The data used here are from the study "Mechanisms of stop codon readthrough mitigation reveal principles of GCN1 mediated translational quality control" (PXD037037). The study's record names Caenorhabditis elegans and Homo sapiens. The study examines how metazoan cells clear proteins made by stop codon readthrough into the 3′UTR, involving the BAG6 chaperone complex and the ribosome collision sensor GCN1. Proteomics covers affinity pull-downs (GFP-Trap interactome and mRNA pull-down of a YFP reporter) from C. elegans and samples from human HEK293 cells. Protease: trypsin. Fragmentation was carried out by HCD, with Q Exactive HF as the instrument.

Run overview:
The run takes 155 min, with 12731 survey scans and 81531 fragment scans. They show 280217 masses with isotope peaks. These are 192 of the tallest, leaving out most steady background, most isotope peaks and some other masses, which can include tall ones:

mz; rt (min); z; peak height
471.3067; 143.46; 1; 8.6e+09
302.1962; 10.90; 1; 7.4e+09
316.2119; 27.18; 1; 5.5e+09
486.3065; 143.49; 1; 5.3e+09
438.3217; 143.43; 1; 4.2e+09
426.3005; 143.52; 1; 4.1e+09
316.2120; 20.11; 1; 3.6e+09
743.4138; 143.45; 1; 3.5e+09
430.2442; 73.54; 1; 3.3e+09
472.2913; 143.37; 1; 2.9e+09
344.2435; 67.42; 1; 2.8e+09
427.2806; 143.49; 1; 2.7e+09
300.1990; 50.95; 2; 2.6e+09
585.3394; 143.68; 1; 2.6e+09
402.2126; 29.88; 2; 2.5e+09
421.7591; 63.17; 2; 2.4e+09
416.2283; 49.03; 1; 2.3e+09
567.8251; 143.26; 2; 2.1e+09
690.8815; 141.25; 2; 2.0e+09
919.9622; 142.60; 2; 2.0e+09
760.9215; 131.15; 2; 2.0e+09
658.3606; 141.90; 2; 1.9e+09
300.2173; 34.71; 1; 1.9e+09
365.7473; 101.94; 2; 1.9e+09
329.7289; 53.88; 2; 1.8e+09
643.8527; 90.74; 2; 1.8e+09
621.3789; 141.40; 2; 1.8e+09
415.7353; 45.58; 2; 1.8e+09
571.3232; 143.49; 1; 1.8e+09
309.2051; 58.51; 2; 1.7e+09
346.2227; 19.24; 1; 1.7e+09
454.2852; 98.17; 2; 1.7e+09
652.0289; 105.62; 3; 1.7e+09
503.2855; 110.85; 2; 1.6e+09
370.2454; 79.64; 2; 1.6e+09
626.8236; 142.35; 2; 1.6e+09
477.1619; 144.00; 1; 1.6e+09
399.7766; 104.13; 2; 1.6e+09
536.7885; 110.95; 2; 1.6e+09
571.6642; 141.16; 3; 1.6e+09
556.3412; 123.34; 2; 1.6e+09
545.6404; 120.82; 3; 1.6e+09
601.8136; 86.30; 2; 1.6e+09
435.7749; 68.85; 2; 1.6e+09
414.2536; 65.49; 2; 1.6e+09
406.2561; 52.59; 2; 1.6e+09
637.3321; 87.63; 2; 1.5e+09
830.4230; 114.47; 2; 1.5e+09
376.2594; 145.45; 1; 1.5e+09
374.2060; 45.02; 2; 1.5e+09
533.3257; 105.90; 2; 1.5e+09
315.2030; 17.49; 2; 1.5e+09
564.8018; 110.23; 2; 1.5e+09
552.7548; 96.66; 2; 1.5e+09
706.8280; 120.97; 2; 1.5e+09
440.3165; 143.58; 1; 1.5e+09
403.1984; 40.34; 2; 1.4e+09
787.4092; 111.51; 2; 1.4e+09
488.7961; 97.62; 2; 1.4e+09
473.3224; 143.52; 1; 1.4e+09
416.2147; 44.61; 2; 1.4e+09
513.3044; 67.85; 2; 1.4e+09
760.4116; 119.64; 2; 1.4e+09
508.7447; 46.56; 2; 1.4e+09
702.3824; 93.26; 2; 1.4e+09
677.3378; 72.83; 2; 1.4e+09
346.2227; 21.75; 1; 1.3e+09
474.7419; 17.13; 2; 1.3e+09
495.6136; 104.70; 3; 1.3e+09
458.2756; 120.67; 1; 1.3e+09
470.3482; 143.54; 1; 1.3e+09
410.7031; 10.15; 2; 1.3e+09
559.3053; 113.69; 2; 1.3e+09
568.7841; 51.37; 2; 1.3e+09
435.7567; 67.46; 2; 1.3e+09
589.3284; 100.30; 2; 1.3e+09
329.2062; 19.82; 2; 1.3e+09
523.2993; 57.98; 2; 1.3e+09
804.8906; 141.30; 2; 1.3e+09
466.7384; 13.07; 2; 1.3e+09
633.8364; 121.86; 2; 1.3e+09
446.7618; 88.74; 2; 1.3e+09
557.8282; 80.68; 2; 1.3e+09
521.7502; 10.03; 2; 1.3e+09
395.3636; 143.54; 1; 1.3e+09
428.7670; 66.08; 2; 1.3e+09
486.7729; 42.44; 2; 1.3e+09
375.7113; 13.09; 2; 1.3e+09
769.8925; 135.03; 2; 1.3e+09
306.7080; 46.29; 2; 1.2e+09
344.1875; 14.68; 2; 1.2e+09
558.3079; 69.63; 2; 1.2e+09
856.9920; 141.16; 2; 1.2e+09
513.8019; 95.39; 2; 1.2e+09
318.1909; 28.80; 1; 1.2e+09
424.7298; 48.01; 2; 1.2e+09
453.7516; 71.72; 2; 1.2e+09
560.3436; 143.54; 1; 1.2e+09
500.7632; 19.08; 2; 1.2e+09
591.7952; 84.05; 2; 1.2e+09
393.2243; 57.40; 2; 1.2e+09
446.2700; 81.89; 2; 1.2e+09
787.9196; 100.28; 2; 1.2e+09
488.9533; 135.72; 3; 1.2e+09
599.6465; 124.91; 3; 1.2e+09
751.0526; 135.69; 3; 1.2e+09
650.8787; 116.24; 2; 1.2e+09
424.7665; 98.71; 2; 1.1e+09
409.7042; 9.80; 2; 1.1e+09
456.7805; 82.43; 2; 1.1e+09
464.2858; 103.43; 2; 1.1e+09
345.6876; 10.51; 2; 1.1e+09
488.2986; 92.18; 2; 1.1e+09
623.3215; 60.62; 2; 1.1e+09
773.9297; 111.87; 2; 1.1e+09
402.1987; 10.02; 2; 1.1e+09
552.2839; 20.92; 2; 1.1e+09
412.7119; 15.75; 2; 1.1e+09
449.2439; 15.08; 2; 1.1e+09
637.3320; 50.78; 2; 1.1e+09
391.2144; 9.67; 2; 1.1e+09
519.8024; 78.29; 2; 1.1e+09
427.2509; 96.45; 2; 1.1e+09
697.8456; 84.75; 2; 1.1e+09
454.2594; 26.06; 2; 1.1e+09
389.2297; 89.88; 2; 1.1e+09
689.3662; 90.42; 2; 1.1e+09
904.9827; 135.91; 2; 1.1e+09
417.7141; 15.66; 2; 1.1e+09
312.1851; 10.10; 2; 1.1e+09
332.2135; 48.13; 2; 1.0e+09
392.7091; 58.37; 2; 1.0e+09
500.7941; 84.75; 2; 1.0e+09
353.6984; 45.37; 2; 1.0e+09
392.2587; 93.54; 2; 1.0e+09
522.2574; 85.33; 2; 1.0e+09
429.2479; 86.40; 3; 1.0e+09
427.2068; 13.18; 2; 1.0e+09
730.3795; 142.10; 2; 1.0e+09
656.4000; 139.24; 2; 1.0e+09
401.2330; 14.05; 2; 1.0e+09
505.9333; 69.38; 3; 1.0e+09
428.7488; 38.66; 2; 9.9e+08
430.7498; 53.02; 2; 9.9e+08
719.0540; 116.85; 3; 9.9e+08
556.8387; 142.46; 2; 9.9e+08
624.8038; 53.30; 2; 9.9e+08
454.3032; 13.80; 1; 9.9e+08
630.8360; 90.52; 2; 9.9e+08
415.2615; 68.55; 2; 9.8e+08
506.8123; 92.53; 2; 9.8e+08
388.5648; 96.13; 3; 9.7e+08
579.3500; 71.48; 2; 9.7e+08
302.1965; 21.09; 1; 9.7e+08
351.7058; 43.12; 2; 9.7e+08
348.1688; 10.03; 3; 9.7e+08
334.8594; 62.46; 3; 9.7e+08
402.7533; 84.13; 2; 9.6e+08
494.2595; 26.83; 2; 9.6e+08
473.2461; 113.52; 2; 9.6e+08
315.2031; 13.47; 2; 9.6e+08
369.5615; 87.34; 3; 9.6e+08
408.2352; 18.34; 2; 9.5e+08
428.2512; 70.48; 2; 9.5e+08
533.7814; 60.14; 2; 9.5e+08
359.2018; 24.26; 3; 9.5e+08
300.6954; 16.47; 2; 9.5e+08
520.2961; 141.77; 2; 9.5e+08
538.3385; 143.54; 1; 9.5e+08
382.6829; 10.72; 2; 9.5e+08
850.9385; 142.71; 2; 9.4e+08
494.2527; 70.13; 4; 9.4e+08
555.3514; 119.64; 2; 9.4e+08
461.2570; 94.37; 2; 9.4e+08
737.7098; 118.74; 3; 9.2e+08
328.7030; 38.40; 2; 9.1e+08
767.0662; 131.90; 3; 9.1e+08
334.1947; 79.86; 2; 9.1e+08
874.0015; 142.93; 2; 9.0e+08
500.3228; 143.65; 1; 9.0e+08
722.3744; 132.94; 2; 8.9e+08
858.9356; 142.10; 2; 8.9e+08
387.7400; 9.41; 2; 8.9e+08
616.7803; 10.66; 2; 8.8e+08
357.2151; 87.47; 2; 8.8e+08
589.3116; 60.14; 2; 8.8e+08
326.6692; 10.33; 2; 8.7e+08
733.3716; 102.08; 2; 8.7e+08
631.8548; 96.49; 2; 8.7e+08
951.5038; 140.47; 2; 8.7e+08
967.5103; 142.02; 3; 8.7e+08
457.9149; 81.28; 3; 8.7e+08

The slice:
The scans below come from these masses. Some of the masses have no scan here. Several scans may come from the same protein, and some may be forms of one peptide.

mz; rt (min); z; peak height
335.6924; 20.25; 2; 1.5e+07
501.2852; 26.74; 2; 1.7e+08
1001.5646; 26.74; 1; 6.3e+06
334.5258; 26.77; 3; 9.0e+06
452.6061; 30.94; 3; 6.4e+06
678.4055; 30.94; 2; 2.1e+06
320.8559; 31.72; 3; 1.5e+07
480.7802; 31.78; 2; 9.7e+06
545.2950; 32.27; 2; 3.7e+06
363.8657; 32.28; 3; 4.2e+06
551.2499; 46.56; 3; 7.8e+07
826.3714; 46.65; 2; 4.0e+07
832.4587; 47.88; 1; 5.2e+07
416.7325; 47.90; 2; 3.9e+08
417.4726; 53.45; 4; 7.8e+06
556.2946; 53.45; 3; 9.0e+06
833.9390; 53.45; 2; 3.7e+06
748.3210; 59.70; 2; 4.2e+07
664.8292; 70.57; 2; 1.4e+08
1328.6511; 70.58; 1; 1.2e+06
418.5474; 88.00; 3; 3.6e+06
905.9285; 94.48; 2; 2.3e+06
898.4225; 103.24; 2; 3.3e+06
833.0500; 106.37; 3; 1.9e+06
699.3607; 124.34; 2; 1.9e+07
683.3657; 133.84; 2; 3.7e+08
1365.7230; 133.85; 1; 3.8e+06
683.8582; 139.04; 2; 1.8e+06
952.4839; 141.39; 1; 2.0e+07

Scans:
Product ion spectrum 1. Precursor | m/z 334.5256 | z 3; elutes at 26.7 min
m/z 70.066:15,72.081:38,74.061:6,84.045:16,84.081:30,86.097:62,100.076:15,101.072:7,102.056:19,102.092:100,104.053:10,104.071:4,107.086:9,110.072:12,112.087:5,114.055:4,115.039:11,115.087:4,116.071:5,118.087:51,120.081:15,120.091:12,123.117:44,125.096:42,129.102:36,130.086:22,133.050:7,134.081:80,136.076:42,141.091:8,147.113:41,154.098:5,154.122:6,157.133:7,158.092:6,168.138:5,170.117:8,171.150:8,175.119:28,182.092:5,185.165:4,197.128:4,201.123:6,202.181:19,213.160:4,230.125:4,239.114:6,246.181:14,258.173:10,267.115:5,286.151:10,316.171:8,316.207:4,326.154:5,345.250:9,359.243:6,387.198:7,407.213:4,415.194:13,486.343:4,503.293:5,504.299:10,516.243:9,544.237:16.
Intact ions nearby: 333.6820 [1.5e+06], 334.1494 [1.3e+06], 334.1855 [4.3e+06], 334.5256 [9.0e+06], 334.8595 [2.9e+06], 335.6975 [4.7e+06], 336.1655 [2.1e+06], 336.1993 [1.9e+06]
Ion assignments:
y1 +K 147.113
y1^2+ 74.061
y2 +V 246.181
y3 +V 345.250
b2 +RE 286.151
b3 +E 415.194
b4 +E 544.237
y1-H2O 129.102
y1-NH3 130.086
a3 387.198
a4 516.243
imm. V 72.081
imm. E-H2O 84.045
imm. K-NH3 84.081
imm. L/I 86.097
imm. E 102.056
imm. R-NH3 112.087
Possible identities:
1) REEEIVVK, probability 99%
From: Vitellogenin-5 (vit-5, P06125) (or a close relative)

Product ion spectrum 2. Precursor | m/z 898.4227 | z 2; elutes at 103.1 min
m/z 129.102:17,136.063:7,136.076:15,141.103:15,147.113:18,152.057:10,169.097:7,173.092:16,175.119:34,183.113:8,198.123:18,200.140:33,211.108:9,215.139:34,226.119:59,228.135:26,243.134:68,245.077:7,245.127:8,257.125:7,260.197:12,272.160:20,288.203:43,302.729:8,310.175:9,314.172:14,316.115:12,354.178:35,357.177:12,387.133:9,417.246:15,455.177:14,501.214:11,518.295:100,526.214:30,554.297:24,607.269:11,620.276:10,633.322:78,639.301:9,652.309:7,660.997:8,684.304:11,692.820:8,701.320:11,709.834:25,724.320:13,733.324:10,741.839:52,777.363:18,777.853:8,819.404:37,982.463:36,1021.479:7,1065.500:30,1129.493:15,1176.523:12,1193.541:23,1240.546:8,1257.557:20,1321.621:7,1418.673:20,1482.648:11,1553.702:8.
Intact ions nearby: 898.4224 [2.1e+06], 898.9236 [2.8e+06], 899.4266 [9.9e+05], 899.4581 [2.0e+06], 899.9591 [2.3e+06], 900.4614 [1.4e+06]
Ion assignments:
y1 +R 175.119
y2 +L 288.203
y3 +E 417.246
y4 +T 518.295
y5 +N[Deamidated] 633.322
y6 +W 819.404
y7 +Y 982.463
y8 +M[Oxidation] 1129.493
y9 +Q 1257.557
y11^2+ +PQ 741.839
y12 +A 1553.702
y12^2+ 777.363
b2 +LE 243.134
b3 +A 314.172
y8-CH4SO 1065.500
y9-NH3 1240.546
y9-H2O^2+ 620.276
y10-CH4SO 1321.621
y10-H2O^2+ 684.304
y11-CH4SO 1418.673
y11-CH4SO^2+ 709.834
y11-NH3^2+ 733.324
a2 215.139
internal AP-CO 141.103
internal AP 169.097
internal PQ-CO 198.123
internal PQ 226.119
internal QQ 257.125
internal PQQ 354.178
internal PQQM[Oxidation] 501.214
imm. Y 136.076
Possible identities:
1) LEAPQQM[Oxidation]YWN[Deamidated]TELR, probability 99%
From: Vitellogenin-5 (vit-5, P06125) (or a close relative)

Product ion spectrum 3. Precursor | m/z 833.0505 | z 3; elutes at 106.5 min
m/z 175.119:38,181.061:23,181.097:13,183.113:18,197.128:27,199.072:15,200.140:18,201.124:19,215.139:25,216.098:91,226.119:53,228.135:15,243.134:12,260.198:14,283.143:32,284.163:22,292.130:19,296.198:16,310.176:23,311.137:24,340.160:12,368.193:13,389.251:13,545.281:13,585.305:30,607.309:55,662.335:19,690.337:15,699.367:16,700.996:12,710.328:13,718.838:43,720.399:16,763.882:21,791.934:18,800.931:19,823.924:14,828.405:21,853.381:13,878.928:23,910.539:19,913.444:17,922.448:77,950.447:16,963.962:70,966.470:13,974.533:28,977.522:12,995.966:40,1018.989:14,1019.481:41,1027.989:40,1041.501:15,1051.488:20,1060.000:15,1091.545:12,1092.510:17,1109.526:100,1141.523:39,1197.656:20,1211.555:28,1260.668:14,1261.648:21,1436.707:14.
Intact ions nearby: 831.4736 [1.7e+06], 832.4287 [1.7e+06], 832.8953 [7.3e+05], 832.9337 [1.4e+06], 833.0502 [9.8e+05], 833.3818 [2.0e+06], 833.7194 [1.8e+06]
Ion assignments:
y1 +R 175.119
y9^2+ 585.305
y11^2+ +ID 699.367
y12^2+ +E 763.882
y13^2+ +E 828.405
y14^2+ +T 878.928
y15^2+ +S 922.448
y16^2+ +M[Oxidation] 995.966
y17^2+ +Q 1060.000
y18^2+ +Y 1141.523
b2 +SQ 216.098
y15-H2O^2+ 913.444
y16-CH4SO^2+ 963.962
y17-CH4SO^2+ 1027.989
y17-NH3^2+ 1051.488
y18-CH4SO^2+ 1109.526
b2-NH3 199.072
Possible identities:
1) SQYQM[Oxidation]STEEIDRQYETFGLR, probability 99%
From: Vitellogenin-5 (vit-5, P06125) (or a close relative)

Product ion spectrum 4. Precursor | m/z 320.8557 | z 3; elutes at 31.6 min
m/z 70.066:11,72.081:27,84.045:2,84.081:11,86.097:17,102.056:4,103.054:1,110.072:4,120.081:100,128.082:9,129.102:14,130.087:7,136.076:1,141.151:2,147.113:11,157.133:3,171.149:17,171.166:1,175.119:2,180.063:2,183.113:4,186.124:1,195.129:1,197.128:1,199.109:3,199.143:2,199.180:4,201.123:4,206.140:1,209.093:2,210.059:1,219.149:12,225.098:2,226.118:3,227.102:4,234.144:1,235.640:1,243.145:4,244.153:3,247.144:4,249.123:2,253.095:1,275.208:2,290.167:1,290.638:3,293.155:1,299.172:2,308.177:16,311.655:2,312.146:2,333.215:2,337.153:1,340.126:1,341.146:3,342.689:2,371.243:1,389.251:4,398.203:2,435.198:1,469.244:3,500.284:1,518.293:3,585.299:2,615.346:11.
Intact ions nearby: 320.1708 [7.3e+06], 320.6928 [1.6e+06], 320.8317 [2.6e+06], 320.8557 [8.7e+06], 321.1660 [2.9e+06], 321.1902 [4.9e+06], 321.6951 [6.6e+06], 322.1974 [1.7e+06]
Ion assignments:
y1 +K 147.113
y2 +K 275.208
y3 +N 389.251
y3^2+ 195.129
y4 +E 518.293
y5 +P 615.346
y5^2+ 308.177
b2 +FV 247.144
y1-H2O 129.102
y1-NH3 130.087
y3-H2O 371.243
y4-H2O 500.284
y5-H2O^2+ 299.172
a2 219.149
internal VV-CO 171.149
internal VP 197.128
internal PE-CO 199.109
internal VV 199.143
internal PE-H2O 209.093
internal PE 227.102
internal NK 243.145
internal PEN 341.146
internal PENK 469.244
imm. P 70.066
imm. V 72.081
imm. E-H2O 84.045
imm. K-NH3 84.081
imm. E 102.056
imm. F 120.081
Possible identities:
1) FVVPENKK, probability 99%
From: Vitellogenin-5 (vit-5, P06125) (or a close relative)

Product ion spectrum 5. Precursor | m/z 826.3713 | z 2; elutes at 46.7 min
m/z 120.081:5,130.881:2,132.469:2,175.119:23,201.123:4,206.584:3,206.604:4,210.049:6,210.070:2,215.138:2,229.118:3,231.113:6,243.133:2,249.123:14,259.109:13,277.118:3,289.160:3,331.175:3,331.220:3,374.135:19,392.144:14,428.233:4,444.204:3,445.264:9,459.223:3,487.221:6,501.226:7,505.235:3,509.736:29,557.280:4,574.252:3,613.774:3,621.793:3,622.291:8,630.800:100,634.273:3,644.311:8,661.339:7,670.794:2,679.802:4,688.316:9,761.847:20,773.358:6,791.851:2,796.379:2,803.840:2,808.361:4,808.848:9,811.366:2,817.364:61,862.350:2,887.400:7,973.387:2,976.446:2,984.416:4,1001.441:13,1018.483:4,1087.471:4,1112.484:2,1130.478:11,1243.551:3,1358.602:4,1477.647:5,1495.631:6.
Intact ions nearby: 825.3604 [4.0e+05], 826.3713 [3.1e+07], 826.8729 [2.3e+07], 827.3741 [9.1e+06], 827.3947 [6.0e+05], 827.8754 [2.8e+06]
Ion assignments:
y1 +R 175.119
y2 +R 331.220
y3 +N 445.264
y5 +SE 661.339
y8 +NNE 1018.483
y8^2+ 509.736
y9^2+ +E 574.252
y10^2+ +L 630.800
y11^2+ +D 688.316
y12^2+ +F 761.847
b2 +EF 277.118
b3 +D 392.144
b4 +L 505.235
b5 +E 634.273
b7 +NN 862.350
y3-NH3 428.233
y4-NH3 557.280
y5-NH3 644.311
y6-NH3 773.358
y7-NH3 887.400
y7-NH3^2+ 444.204
y8-NH3 1001.441
y8-NH3^2+ 501.226
y9-NH3 1130.478
y10-NH3 1243.551
y10-H2O^2+ 621.793
y10-NH3^2+ 622.291
y11-NH3 1358.602
y11-NH3^2+ 679.802
b2-H2O 259.109
b3-H2O 374.135
b4-H2O 487.221
b8-H2O 973.387
a2 249.123
precursor-H2O^2+ 817.364
internal DL-CO 201.123
internal LE-CO 215.138
internal DL 229.118
internal LE 243.133
imm. F 120.081
Possible identities:
1) EFDLENNESENRR, probability 99%
From: Vitellogenin-5 (vit-5, P06125) (or a close relative)

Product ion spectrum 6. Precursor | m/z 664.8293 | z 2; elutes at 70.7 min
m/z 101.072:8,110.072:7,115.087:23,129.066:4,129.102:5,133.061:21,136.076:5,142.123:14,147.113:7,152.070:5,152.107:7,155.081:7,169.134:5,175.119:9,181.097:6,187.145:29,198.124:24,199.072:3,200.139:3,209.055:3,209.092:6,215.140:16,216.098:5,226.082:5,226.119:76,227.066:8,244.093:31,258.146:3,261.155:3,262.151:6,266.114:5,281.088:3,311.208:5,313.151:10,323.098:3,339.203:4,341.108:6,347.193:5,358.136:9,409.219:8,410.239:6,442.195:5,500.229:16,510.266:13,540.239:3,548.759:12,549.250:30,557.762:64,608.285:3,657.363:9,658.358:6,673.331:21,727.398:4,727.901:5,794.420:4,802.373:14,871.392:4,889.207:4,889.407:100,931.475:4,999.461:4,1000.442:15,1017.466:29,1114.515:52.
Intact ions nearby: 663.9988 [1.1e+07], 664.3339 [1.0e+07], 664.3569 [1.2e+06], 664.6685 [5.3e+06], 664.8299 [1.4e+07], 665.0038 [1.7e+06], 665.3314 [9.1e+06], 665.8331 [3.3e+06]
Ion assignments:
y1 +R 175.119
y2 +S 262.151
y3 +F 409.219
y4 +T 510.266
y5 +Y 673.331
y6 +E 802.373
y7 +S 889.407
y8 +Q 1017.466
y9 +P 1114.515
y9^2+ 557.762
y10^2+ +T 608.285
b2 +LT 215.140
y7-H2O 871.392
y8-H2O 999.461
y8-NH3 1000.442
y8-H2O^2+ 500.229
y9-H2O^2+ 548.759
y9-NH3^2+ 549.250
a2 187.145
internal PQ-CO 198.124
internal QS 216.098
internal PQ 226.119
internal PQS 313.151
internal PQSE 442.195
imm. Q 101.072
imm. Y 136.076
Possible identities:
1) LTPQSEYTFSR, probability 99%
From: Vitellogenin-5 (vit-5, P06125)

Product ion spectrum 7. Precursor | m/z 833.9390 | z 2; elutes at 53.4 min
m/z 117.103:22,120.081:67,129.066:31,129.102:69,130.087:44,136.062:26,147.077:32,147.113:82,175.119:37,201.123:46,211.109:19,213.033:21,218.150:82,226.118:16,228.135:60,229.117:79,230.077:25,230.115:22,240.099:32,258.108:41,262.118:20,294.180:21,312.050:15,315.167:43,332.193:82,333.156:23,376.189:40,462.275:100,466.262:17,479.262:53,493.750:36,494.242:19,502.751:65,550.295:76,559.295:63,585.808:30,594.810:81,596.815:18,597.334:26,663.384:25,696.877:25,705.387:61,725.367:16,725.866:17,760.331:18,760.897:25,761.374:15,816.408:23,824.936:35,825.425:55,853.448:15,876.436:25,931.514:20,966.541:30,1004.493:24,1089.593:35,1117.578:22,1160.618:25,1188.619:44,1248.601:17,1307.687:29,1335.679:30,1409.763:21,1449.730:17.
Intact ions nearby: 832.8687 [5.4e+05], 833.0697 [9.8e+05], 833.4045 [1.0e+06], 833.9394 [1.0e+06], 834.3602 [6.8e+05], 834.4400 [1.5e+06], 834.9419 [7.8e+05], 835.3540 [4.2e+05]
Ion assignments:
y1 +K 147.113
y2 +A 218.150
y3 +N 332.193
y4 +F 479.262
y5 +A 550.295
y6 +L 663.384
y12 1409.763
y12^2+ 705.387
b2 +EQ 258.108
b7 876.436
b8 +Q 1004.493
b8^2+ 502.751
b9 +L 1117.578
b9^2+ 559.295
b10 +A 1188.619
b10^2+ 594.810
b11 +F 1335.679
b12 +N 1449.730
b12^2+ 725.367
y1-H2O 129.102
y1-NH3 130.087
y2-NH3 201.123
y3-NH3 315.167
y12-NH3^2+ 696.877
b2-H2O 240.099
b6-NH3 760.331
b8-H2O^2+ 493.750
b8-NH3^2+ 494.242
b10-H2O^2+ 585.808
a2 230.115
a10 1160.618
a11 1307.687
precursor-H2O^2+ 824.936
precursor-NH3^2+ 825.425
internal EV-H2O 211.109
internal QP 226.118
internal VQ 228.135
internal EV 229.117
internal FN 262.118
internal AFN 333.156
imm. F 120.081
b12^2+ isotope 725.866
Possible identities:
1) EQPHREVQLAFNAK, probability 99%
From: Vitellogenin-5 (vit-5, P06125)

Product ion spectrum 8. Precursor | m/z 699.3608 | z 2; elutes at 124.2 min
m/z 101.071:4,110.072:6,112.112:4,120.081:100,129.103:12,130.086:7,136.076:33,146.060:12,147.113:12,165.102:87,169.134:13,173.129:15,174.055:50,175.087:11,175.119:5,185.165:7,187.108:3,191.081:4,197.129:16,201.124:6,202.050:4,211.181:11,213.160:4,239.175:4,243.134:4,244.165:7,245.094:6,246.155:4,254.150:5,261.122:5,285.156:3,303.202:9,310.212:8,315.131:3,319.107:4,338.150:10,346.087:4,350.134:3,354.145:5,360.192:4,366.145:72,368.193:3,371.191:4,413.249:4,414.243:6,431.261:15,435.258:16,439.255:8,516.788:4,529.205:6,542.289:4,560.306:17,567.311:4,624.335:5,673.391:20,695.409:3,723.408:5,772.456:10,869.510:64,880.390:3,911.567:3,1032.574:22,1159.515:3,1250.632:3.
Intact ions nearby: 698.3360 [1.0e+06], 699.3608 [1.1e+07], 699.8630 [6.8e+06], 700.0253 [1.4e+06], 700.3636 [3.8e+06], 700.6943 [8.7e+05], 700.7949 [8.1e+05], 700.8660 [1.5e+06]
Ion assignments:
y1 +K 147.113
y3 +GV 303.202
y4 +Q 431.261
y5 +E 560.306
y6 +I 673.391
y7 +V 772.456
y8 +P 869.510
y8^2+ 435.258
y9 +Y 1032.574
y9^2+ 516.788
y10 +W[Dioxidation] 1250.632
b2 +FW[Dioxidation] 366.145
b3 +Y 529.205
y1-H2O 129.103
y1-NH3 130.086
y4-H2O 413.249
y5-H2O 542.289
a2 338.150
internal PV-CO 169.134
internal VI-CO 185.165
internal PV 197.129
internal VI 213.160
internal IE 243.134
internal YP 261.122
internal QGV 285.156
internal PVI 310.212
internal EQG 315.131
internal YPV 360.192
internal IEQ 371.191
internal PVIE 439.255
internal PVIEQ 567.311
internal PVIEQG 624.335
imm. Q 101.071
imm. F 120.081
imm. Y 136.076
Possible identities:
1) FW[Dioxidation]YPVIEQGVK, probability 90%
From: Vitellogenin-5 (vit-5, P06125) (or a close relative)

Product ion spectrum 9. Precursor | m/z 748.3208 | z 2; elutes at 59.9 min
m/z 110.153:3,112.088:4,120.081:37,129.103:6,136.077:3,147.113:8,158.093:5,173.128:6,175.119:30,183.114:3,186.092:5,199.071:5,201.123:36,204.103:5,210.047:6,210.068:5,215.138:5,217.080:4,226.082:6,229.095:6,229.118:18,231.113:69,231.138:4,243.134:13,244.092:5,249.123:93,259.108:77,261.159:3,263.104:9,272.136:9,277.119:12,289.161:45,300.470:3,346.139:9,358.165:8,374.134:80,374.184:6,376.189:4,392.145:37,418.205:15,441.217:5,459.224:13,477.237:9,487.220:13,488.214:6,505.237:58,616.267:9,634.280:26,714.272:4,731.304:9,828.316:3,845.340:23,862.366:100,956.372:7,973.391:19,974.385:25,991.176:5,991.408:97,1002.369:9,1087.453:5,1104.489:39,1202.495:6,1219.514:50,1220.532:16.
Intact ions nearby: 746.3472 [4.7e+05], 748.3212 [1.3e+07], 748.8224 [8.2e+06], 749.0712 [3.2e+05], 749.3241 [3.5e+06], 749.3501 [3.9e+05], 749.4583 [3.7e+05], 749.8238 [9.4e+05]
Compared with scan 5, this peptide measures about 156.10 Da lighter. The peaks in common include that scan's b2, b3, b4, b5, b7 and y1. Moved by the same mass: scan 5's y3 to 289.161 (y2 here).
Ion assignments:
y1 +R 175.119
y2 +N 289.161
y3 +E 418.205
y9 1104.489
y10 +D 1219.514
b2 +EF 277.119
b3 +D 392.145
b4 +L 505.237
b5 +E 634.280
b7 +NN 862.366
b8 +E 991.408
y1-NH3 158.093
y2-NH3 272.136
y4-NH3 488.214
y6-NH3 731.304
y9-NH3 1087.453
y10-NH3 1202.495
b2-H2O 259.108
b3-H2O 374.134
b4-H2O 487.220
b5-H2O 616.267
b7-NH3 845.340
b8-H2O 973.391
b8-NH3 974.385
a2 249.123
a4 477.237
internal DL-CO 201.123
internal LE-CO 215.138
internal EN-H2O 226.082
internal NN 229.095
internal DL 229.118
internal LE 243.134
internal EN 244.092
internal FD 263.104
internal FDL 376.189
imm. R-NH3 112.088
imm. F 120.081
Possible identities:
1) EFDLENNESENR, probability 99%
From: Vitellogenin-5 (vit-5, P06125) (or a close relative)

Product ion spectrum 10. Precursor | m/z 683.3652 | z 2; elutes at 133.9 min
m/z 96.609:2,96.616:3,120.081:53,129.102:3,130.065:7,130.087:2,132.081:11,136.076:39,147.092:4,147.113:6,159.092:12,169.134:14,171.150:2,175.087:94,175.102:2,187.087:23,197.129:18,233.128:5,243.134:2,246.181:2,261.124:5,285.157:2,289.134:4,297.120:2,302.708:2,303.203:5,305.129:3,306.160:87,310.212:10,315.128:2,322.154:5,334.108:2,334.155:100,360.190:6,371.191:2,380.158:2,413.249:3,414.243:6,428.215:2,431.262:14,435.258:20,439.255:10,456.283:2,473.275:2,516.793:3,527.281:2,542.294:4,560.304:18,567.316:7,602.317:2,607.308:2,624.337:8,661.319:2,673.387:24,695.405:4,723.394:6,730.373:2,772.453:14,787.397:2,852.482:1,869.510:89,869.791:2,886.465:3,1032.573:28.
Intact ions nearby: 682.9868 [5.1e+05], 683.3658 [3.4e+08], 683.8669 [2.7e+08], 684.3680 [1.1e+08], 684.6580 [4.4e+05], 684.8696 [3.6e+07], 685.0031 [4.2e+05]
Compared with scan 8, the neutral mass is about 31.99 Da lighter. Recurring here: scan 8's y4, y5, y6, y7, y8, y8^2+, y9 and y9^2+. Moved by the same mass: scan 8's b2 to 334.155.
Ion assignments:
y1 +K 147.113
y2 +V 246.181
y3 +G 303.203
y4 +Q 431.262
y5 +E 560.304
y6 +I 673.387
y7 +V 772.453
y8 +P 869.510
y8^2+ 435.258
y9 +Y 1032.573
y9^2+ 516.793
b2 +FW 334.155
y1-H2O 129.102
y1-NH3 130.087
y4-H2O 413.249
y5-H2O 542.294
y8-NH3 852.482
a2 306.160
internal PV-CO 169.134
internal PV 197.129
internal YP-CO 233.128
internal IE 243.134
internal YP 261.124
internal QGV 285.157
internal EQG-H2O 297.120
internal PVI 310.212
internal EQG 315.128
internal YPV 360.190
internal IEQ 371.191
internal IEQG 428.215
internal PVIE 439.255
internal YPVI 473.275
internal PVIEQ 567.316
internal PVIEQG 624.337
imm. F 120.081
imm. Y 136.076
imm. W 159.092
Possible identities:
1) FWYPVIEQGVK, probability 99%
From: Vitellogenin-5 (vit-5, P06125) (or a close relative)

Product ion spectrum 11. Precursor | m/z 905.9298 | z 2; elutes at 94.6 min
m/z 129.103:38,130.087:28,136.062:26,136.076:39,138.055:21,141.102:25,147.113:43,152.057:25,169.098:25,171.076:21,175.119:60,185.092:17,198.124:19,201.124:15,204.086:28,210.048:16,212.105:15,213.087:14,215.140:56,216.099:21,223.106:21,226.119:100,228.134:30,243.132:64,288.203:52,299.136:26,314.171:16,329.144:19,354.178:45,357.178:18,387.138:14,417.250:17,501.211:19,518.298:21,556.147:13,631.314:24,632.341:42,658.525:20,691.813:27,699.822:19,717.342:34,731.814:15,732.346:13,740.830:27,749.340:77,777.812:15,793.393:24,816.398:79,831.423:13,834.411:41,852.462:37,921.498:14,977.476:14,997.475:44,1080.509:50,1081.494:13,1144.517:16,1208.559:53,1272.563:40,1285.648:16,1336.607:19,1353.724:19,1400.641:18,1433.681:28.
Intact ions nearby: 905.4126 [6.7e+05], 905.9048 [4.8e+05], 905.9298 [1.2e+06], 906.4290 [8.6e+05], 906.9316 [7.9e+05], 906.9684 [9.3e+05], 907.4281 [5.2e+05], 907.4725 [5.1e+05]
Against scan 2, the neutral mass is about 15.01 Da heavier. Shared peaks include that scan's b2, b3, y1, y2, y3 and y4. Shifted by that mass, divided by the ion's charge: that scan's y6 to 834.411, y7 to 997.475, y8 to 1144.517, y9 to 1272.563, y11^2+ to 749.340.
Ion assignments:
y1 +R 175.119
y2 +L 288.203
y3 +E 417.250
y4 +T 518.298
y5 +N 632.341
y6 +W[Oxidation] 834.411
y7 +Y 997.475
y8 +M[Oxidation] 1144.517
y9 +Q 1272.563
y10 +Q 1400.641
y11^2+ +P 749.340
b2 +LE 243.132
b3 +A 314.171
y6-H2O 816.398
y8-CH4SO 1080.509
y10-H2O^2+ 691.813
y11-CH4SO 1433.681
y11-CH4SO^2+ 717.342
y11-NH3^2+ 740.830
a2 215.140
internal PQQ 354.178
internal PQQM[Oxidation] 501.211
imm. Y 136.076
Possible identities:
1) LEAPQQM[Oxidation]YW[Oxidation]NTELR, probability 90%
From: Vitellogenin-5 (vit-5, P06125) (or a close relative)

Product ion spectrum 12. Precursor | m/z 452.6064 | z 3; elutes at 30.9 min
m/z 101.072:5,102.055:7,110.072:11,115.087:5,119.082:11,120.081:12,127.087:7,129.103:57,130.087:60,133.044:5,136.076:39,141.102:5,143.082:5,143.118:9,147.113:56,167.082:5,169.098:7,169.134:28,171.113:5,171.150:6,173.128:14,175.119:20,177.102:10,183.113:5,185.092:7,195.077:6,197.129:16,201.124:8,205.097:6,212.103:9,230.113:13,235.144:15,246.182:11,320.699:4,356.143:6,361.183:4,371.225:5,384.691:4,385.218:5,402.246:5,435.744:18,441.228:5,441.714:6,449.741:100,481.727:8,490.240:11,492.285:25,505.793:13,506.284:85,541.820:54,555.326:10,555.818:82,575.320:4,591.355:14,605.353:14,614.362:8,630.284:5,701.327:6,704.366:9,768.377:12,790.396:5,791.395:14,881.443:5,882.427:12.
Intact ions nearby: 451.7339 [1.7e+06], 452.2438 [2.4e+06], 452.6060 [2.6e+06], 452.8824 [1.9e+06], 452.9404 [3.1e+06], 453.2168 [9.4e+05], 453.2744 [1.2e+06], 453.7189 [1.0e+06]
Ion assignments:
y1 +K 147.113
y2 +V 246.182
y3^2+ +V 173.128
b5^2+ 320.699
b6^2+ +E 385.218
b7^2+ +E 449.741
b8^2+ +I 506.284
b9^2+ +V 555.818
b10^2+ +V 605.353
y1-H2O 129.103
y1-NH3 130.087
y8-H2O^2+ 492.285
b7-NH3 881.443
b7-NH3^2+ 441.228
a2 171.150
imm. E 102.055
Possible identities:
1) VVRREEEIVVK, probability 99%
From: Vitellogenin-5 (vit-5, P06125) (or a close relative)

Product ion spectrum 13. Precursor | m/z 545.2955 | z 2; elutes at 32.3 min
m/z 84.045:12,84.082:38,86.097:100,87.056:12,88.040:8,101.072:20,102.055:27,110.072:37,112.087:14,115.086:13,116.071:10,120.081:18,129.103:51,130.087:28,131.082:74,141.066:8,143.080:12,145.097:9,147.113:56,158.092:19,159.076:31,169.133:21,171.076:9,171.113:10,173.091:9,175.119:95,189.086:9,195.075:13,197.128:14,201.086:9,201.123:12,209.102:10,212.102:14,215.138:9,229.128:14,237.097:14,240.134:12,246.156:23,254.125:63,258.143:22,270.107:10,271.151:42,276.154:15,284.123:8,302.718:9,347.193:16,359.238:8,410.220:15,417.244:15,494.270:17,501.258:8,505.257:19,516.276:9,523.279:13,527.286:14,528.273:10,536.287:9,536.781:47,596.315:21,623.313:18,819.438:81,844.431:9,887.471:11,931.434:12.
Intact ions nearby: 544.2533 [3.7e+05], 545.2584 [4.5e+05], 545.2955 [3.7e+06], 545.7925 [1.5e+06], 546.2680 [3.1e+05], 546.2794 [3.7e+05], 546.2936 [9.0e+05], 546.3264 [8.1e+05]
Ion assignments:
y1 +R 175.119
y2 +A 246.156
y4 +FT 494.270
y5 +E 623.313
y7 +PV 819.438
y7^2+ 410.220
b2 +NR 271.151
b5 +PVE 596.315
b7 +FT 844.431
y1-NH3 158.092
y2-NH3 229.128
b2-NH3 254.125
a1 87.056
precursor-H2O^2+ 536.287
precursor-NH3^2+ 536.781
imm. E-H2O 84.045
imm. E 102.055
imm. R-NH3 112.087
imm. F 120.081
Possible identities:
1) NRPVEFTAR, probability 99%
From: Vitellogenin-5 (vit-5, P06125) (or a close relative)

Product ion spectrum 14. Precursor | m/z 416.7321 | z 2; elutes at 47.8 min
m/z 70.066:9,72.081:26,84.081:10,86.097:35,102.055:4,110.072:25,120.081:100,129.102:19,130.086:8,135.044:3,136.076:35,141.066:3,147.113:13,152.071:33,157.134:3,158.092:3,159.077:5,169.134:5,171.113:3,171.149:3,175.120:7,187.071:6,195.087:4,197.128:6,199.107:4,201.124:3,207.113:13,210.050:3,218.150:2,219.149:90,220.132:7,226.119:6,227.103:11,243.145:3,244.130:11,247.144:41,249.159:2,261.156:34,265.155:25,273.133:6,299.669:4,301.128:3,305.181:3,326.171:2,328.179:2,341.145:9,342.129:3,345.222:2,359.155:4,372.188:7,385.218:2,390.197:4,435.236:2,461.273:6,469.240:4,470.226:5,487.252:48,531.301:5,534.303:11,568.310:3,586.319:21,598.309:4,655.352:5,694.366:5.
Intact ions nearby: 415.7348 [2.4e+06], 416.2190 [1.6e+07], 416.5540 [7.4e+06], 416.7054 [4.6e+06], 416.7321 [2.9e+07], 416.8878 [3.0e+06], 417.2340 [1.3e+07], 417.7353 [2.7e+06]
Against scan 4, the neutral mass is about 128.10 Da lighter. Recurring here: scan 4's b2 and y1. Shifted by that mass, divided by the ion's charge: that scan's y3 to 261.156 (y2 here), y4 to 390.197 (y3 here), y5 to 487.252 (y4 here), y5^2+ to 244.130 (y4^2+ here).
Ion assignments:
y1 +K 147.113
y2 +N 261.156
y3 +E 390.197
y4 +P 487.252
y4^2+ 244.130
y5 +V 586.319
b2 +FV 247.144
y1-H2O 129.102
y1-NH3 130.086
y2-H2O 243.145
y3-H2O 372.188
y4-H2O 469.240
y4-NH3 470.226
y5-H2O 568.310
a2 219.149
internal VP-CO 169.134
internal VP 197.128
internal PE-CO 199.107
internal PE 227.103
internal VPE 326.171
internal PEN 341.145
imm. P 70.066
imm. V 72.081
imm. K-NH3 84.081
imm. E 102.055
imm. F 120.081
Possible identities:
1) FVVPENK, probability 99%
From: Vitellogenin-5 (vit-5, P06125) (or a close relative)

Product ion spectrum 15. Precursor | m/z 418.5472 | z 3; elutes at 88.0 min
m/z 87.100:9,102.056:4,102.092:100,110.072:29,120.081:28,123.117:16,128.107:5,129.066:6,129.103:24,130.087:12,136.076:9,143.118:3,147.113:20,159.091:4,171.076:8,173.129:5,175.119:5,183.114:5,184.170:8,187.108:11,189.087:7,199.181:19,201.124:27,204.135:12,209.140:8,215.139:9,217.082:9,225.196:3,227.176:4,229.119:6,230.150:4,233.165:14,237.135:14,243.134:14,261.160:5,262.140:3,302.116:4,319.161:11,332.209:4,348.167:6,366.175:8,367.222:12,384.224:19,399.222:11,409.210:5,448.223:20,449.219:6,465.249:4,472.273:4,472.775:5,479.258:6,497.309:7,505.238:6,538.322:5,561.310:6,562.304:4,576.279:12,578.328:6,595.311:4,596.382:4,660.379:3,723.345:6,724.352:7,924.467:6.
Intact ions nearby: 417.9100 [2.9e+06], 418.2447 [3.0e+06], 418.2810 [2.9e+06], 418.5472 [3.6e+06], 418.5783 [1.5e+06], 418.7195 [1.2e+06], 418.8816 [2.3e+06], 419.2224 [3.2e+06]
Ion assignments:
y1 +K 147.113
y2 +D 262.140
y3 +F 409.210
y4 +K[Carboxymethyl] 595.311
y7 +SEI 924.467
b2 +TD 217.082
y1-H2O 129.103
y1-NH3 130.087
a2 189.087
imm. E 102.056
imm. F 120.081
Possible identities:
1) TDLSEIK[Carboxymethyl]FDK, probability 40%
From: Vitellogenin-5 (vit-5, P06125) (or a close relative), if the peptide is right

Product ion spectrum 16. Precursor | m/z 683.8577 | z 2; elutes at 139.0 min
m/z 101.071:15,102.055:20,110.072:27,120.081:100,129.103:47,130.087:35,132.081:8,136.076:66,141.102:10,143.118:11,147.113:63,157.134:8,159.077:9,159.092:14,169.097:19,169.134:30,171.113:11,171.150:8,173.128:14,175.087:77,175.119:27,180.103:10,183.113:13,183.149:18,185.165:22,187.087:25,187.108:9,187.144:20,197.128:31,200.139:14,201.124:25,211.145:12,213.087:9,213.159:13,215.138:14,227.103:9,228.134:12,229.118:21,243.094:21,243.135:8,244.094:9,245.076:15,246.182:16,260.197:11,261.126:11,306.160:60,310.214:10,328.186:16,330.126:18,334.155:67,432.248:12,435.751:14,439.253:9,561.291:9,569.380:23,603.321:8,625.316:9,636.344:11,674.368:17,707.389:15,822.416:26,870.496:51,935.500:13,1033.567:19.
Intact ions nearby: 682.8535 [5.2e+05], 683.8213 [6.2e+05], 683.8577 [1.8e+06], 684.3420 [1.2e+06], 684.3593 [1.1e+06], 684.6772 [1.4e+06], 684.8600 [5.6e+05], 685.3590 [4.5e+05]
Compared with scan 10, this peptide measures about 0.99 Da heavier. The peaks in common include that scan's b2, y1 and y2. Shifted by that mass, divided by the ion's charge: that scan's y4 to 432.248, y5 to 561.291, y6 to 674.368, y8 to 870.496, y8^2+ to 435.751.
Ion assignments:
y1 +K 147.113
y2 +V 246.182
y4 +Q[Deamidated]G 432.248
y5 +E 561.291
y6 +I 674.368
y8 +PV 870.496
y8^2+ 435.751
y9 +Y 1033.567
b2 +FW 334.155
y1-H2O 129.103
y1-NH3 130.087
a2 306.160
internal PVI 310.214
internal PVIE 439.253
internal PVIEQ[Deamidated]G 625.316
imm. E 102.055
imm. F 120.081
imm. Y 136.076
imm. W 159.092
Possible identities:
1) FWYPVIEQ[Deamidated]GVK, probability 95%
From: Vitellogenin-5 (vit-5, P06125) (or a close relative)

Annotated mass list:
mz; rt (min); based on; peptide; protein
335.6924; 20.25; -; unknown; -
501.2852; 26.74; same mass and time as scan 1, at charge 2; REEEIVVK; vit-5 (or a close relative)
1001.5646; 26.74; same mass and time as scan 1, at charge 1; REEEIVVK; vit-5 (or a close relative)
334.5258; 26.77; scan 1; REEEIVVK; vit-5 (or a close relative)
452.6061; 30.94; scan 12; VVRREEEIVVK; vit-5 (or a close relative)
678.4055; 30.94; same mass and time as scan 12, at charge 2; VVRREEEIVVK; vit-5 (or a close relative)
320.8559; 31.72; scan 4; FVVPENKK; vit-5 (or a close relative)
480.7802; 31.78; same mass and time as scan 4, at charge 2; FVVPENKK; vit-5 (or a close relative)
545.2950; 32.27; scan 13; NRPVEFTAR; vit-5 (or a close relative)
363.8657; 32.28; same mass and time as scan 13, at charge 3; NRPVEFTAR; vit-5 (or a close relative)
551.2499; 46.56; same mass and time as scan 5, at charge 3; EFDLENNESENRR; vit-5 (or a close relative)
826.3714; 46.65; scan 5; EFDLENNESENRR; vit-5 (or a close relative)
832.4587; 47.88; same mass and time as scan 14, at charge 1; FVVPENK; vit-5 (or a close relative)
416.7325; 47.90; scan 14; FVVPENK; vit-5 (or a close relative)
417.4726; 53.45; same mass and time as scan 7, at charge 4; EQPHREVQLAFNAK; vit-5
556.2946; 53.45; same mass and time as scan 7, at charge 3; EQPHREVQLAFNAK; vit-5
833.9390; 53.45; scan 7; EQPHREVQLAFNAK; vit-5
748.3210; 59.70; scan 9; EFDLENNESENR; vit-5 (or a close relative)
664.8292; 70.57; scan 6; LTPQSEYTFSR; vit-5
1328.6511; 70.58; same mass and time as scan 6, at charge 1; LTPQSEYTFSR; vit-5
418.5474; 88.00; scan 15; TDLSEIK[Carboxymethyl]FDK (only a guess); vit-5 (or a close relative), if the peptide is right
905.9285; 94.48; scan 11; LEAPQQM[Oxidation]YW[Oxidation]NTELR; vit-5 (or a close relative)
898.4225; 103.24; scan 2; LEAPQQM[Oxidation]YWN[Deamidated]TELR; vit-5 (or a close relative)
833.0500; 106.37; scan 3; SQYQM[Oxidation]STEEIDRQYETFGLR; vit-5 (or a close relative)
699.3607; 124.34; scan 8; FW[Dioxidation]YPVIEQGVK; vit-5 (or a close relative)
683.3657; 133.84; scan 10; FWYPVIEQGVK; vit-5 (or a close relative)
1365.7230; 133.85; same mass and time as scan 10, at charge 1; FWYPVIEQGVK; vit-5 (or a close relative)
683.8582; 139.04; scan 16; FWYPVIEQ[Deamidated]GVK; vit-5 (or a close relative)
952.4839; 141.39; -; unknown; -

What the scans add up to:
- Scans 1, 2, 3, 4, 5, 6, 7, 8, 9, 10, 11, 12, 13, 14 and 16: 12 peptides of Vitellogenin-5 (vit-5, P06125). These scans cover residues 884-894, 924-931, 965-984, 1015-1023, 1046-1058, 1082-1095, 1145-1158, 1216-1226 and 1362-1372 of its 1603 residues. 10 of the peptides could also come from a close relative. Scan 15 may belong here too.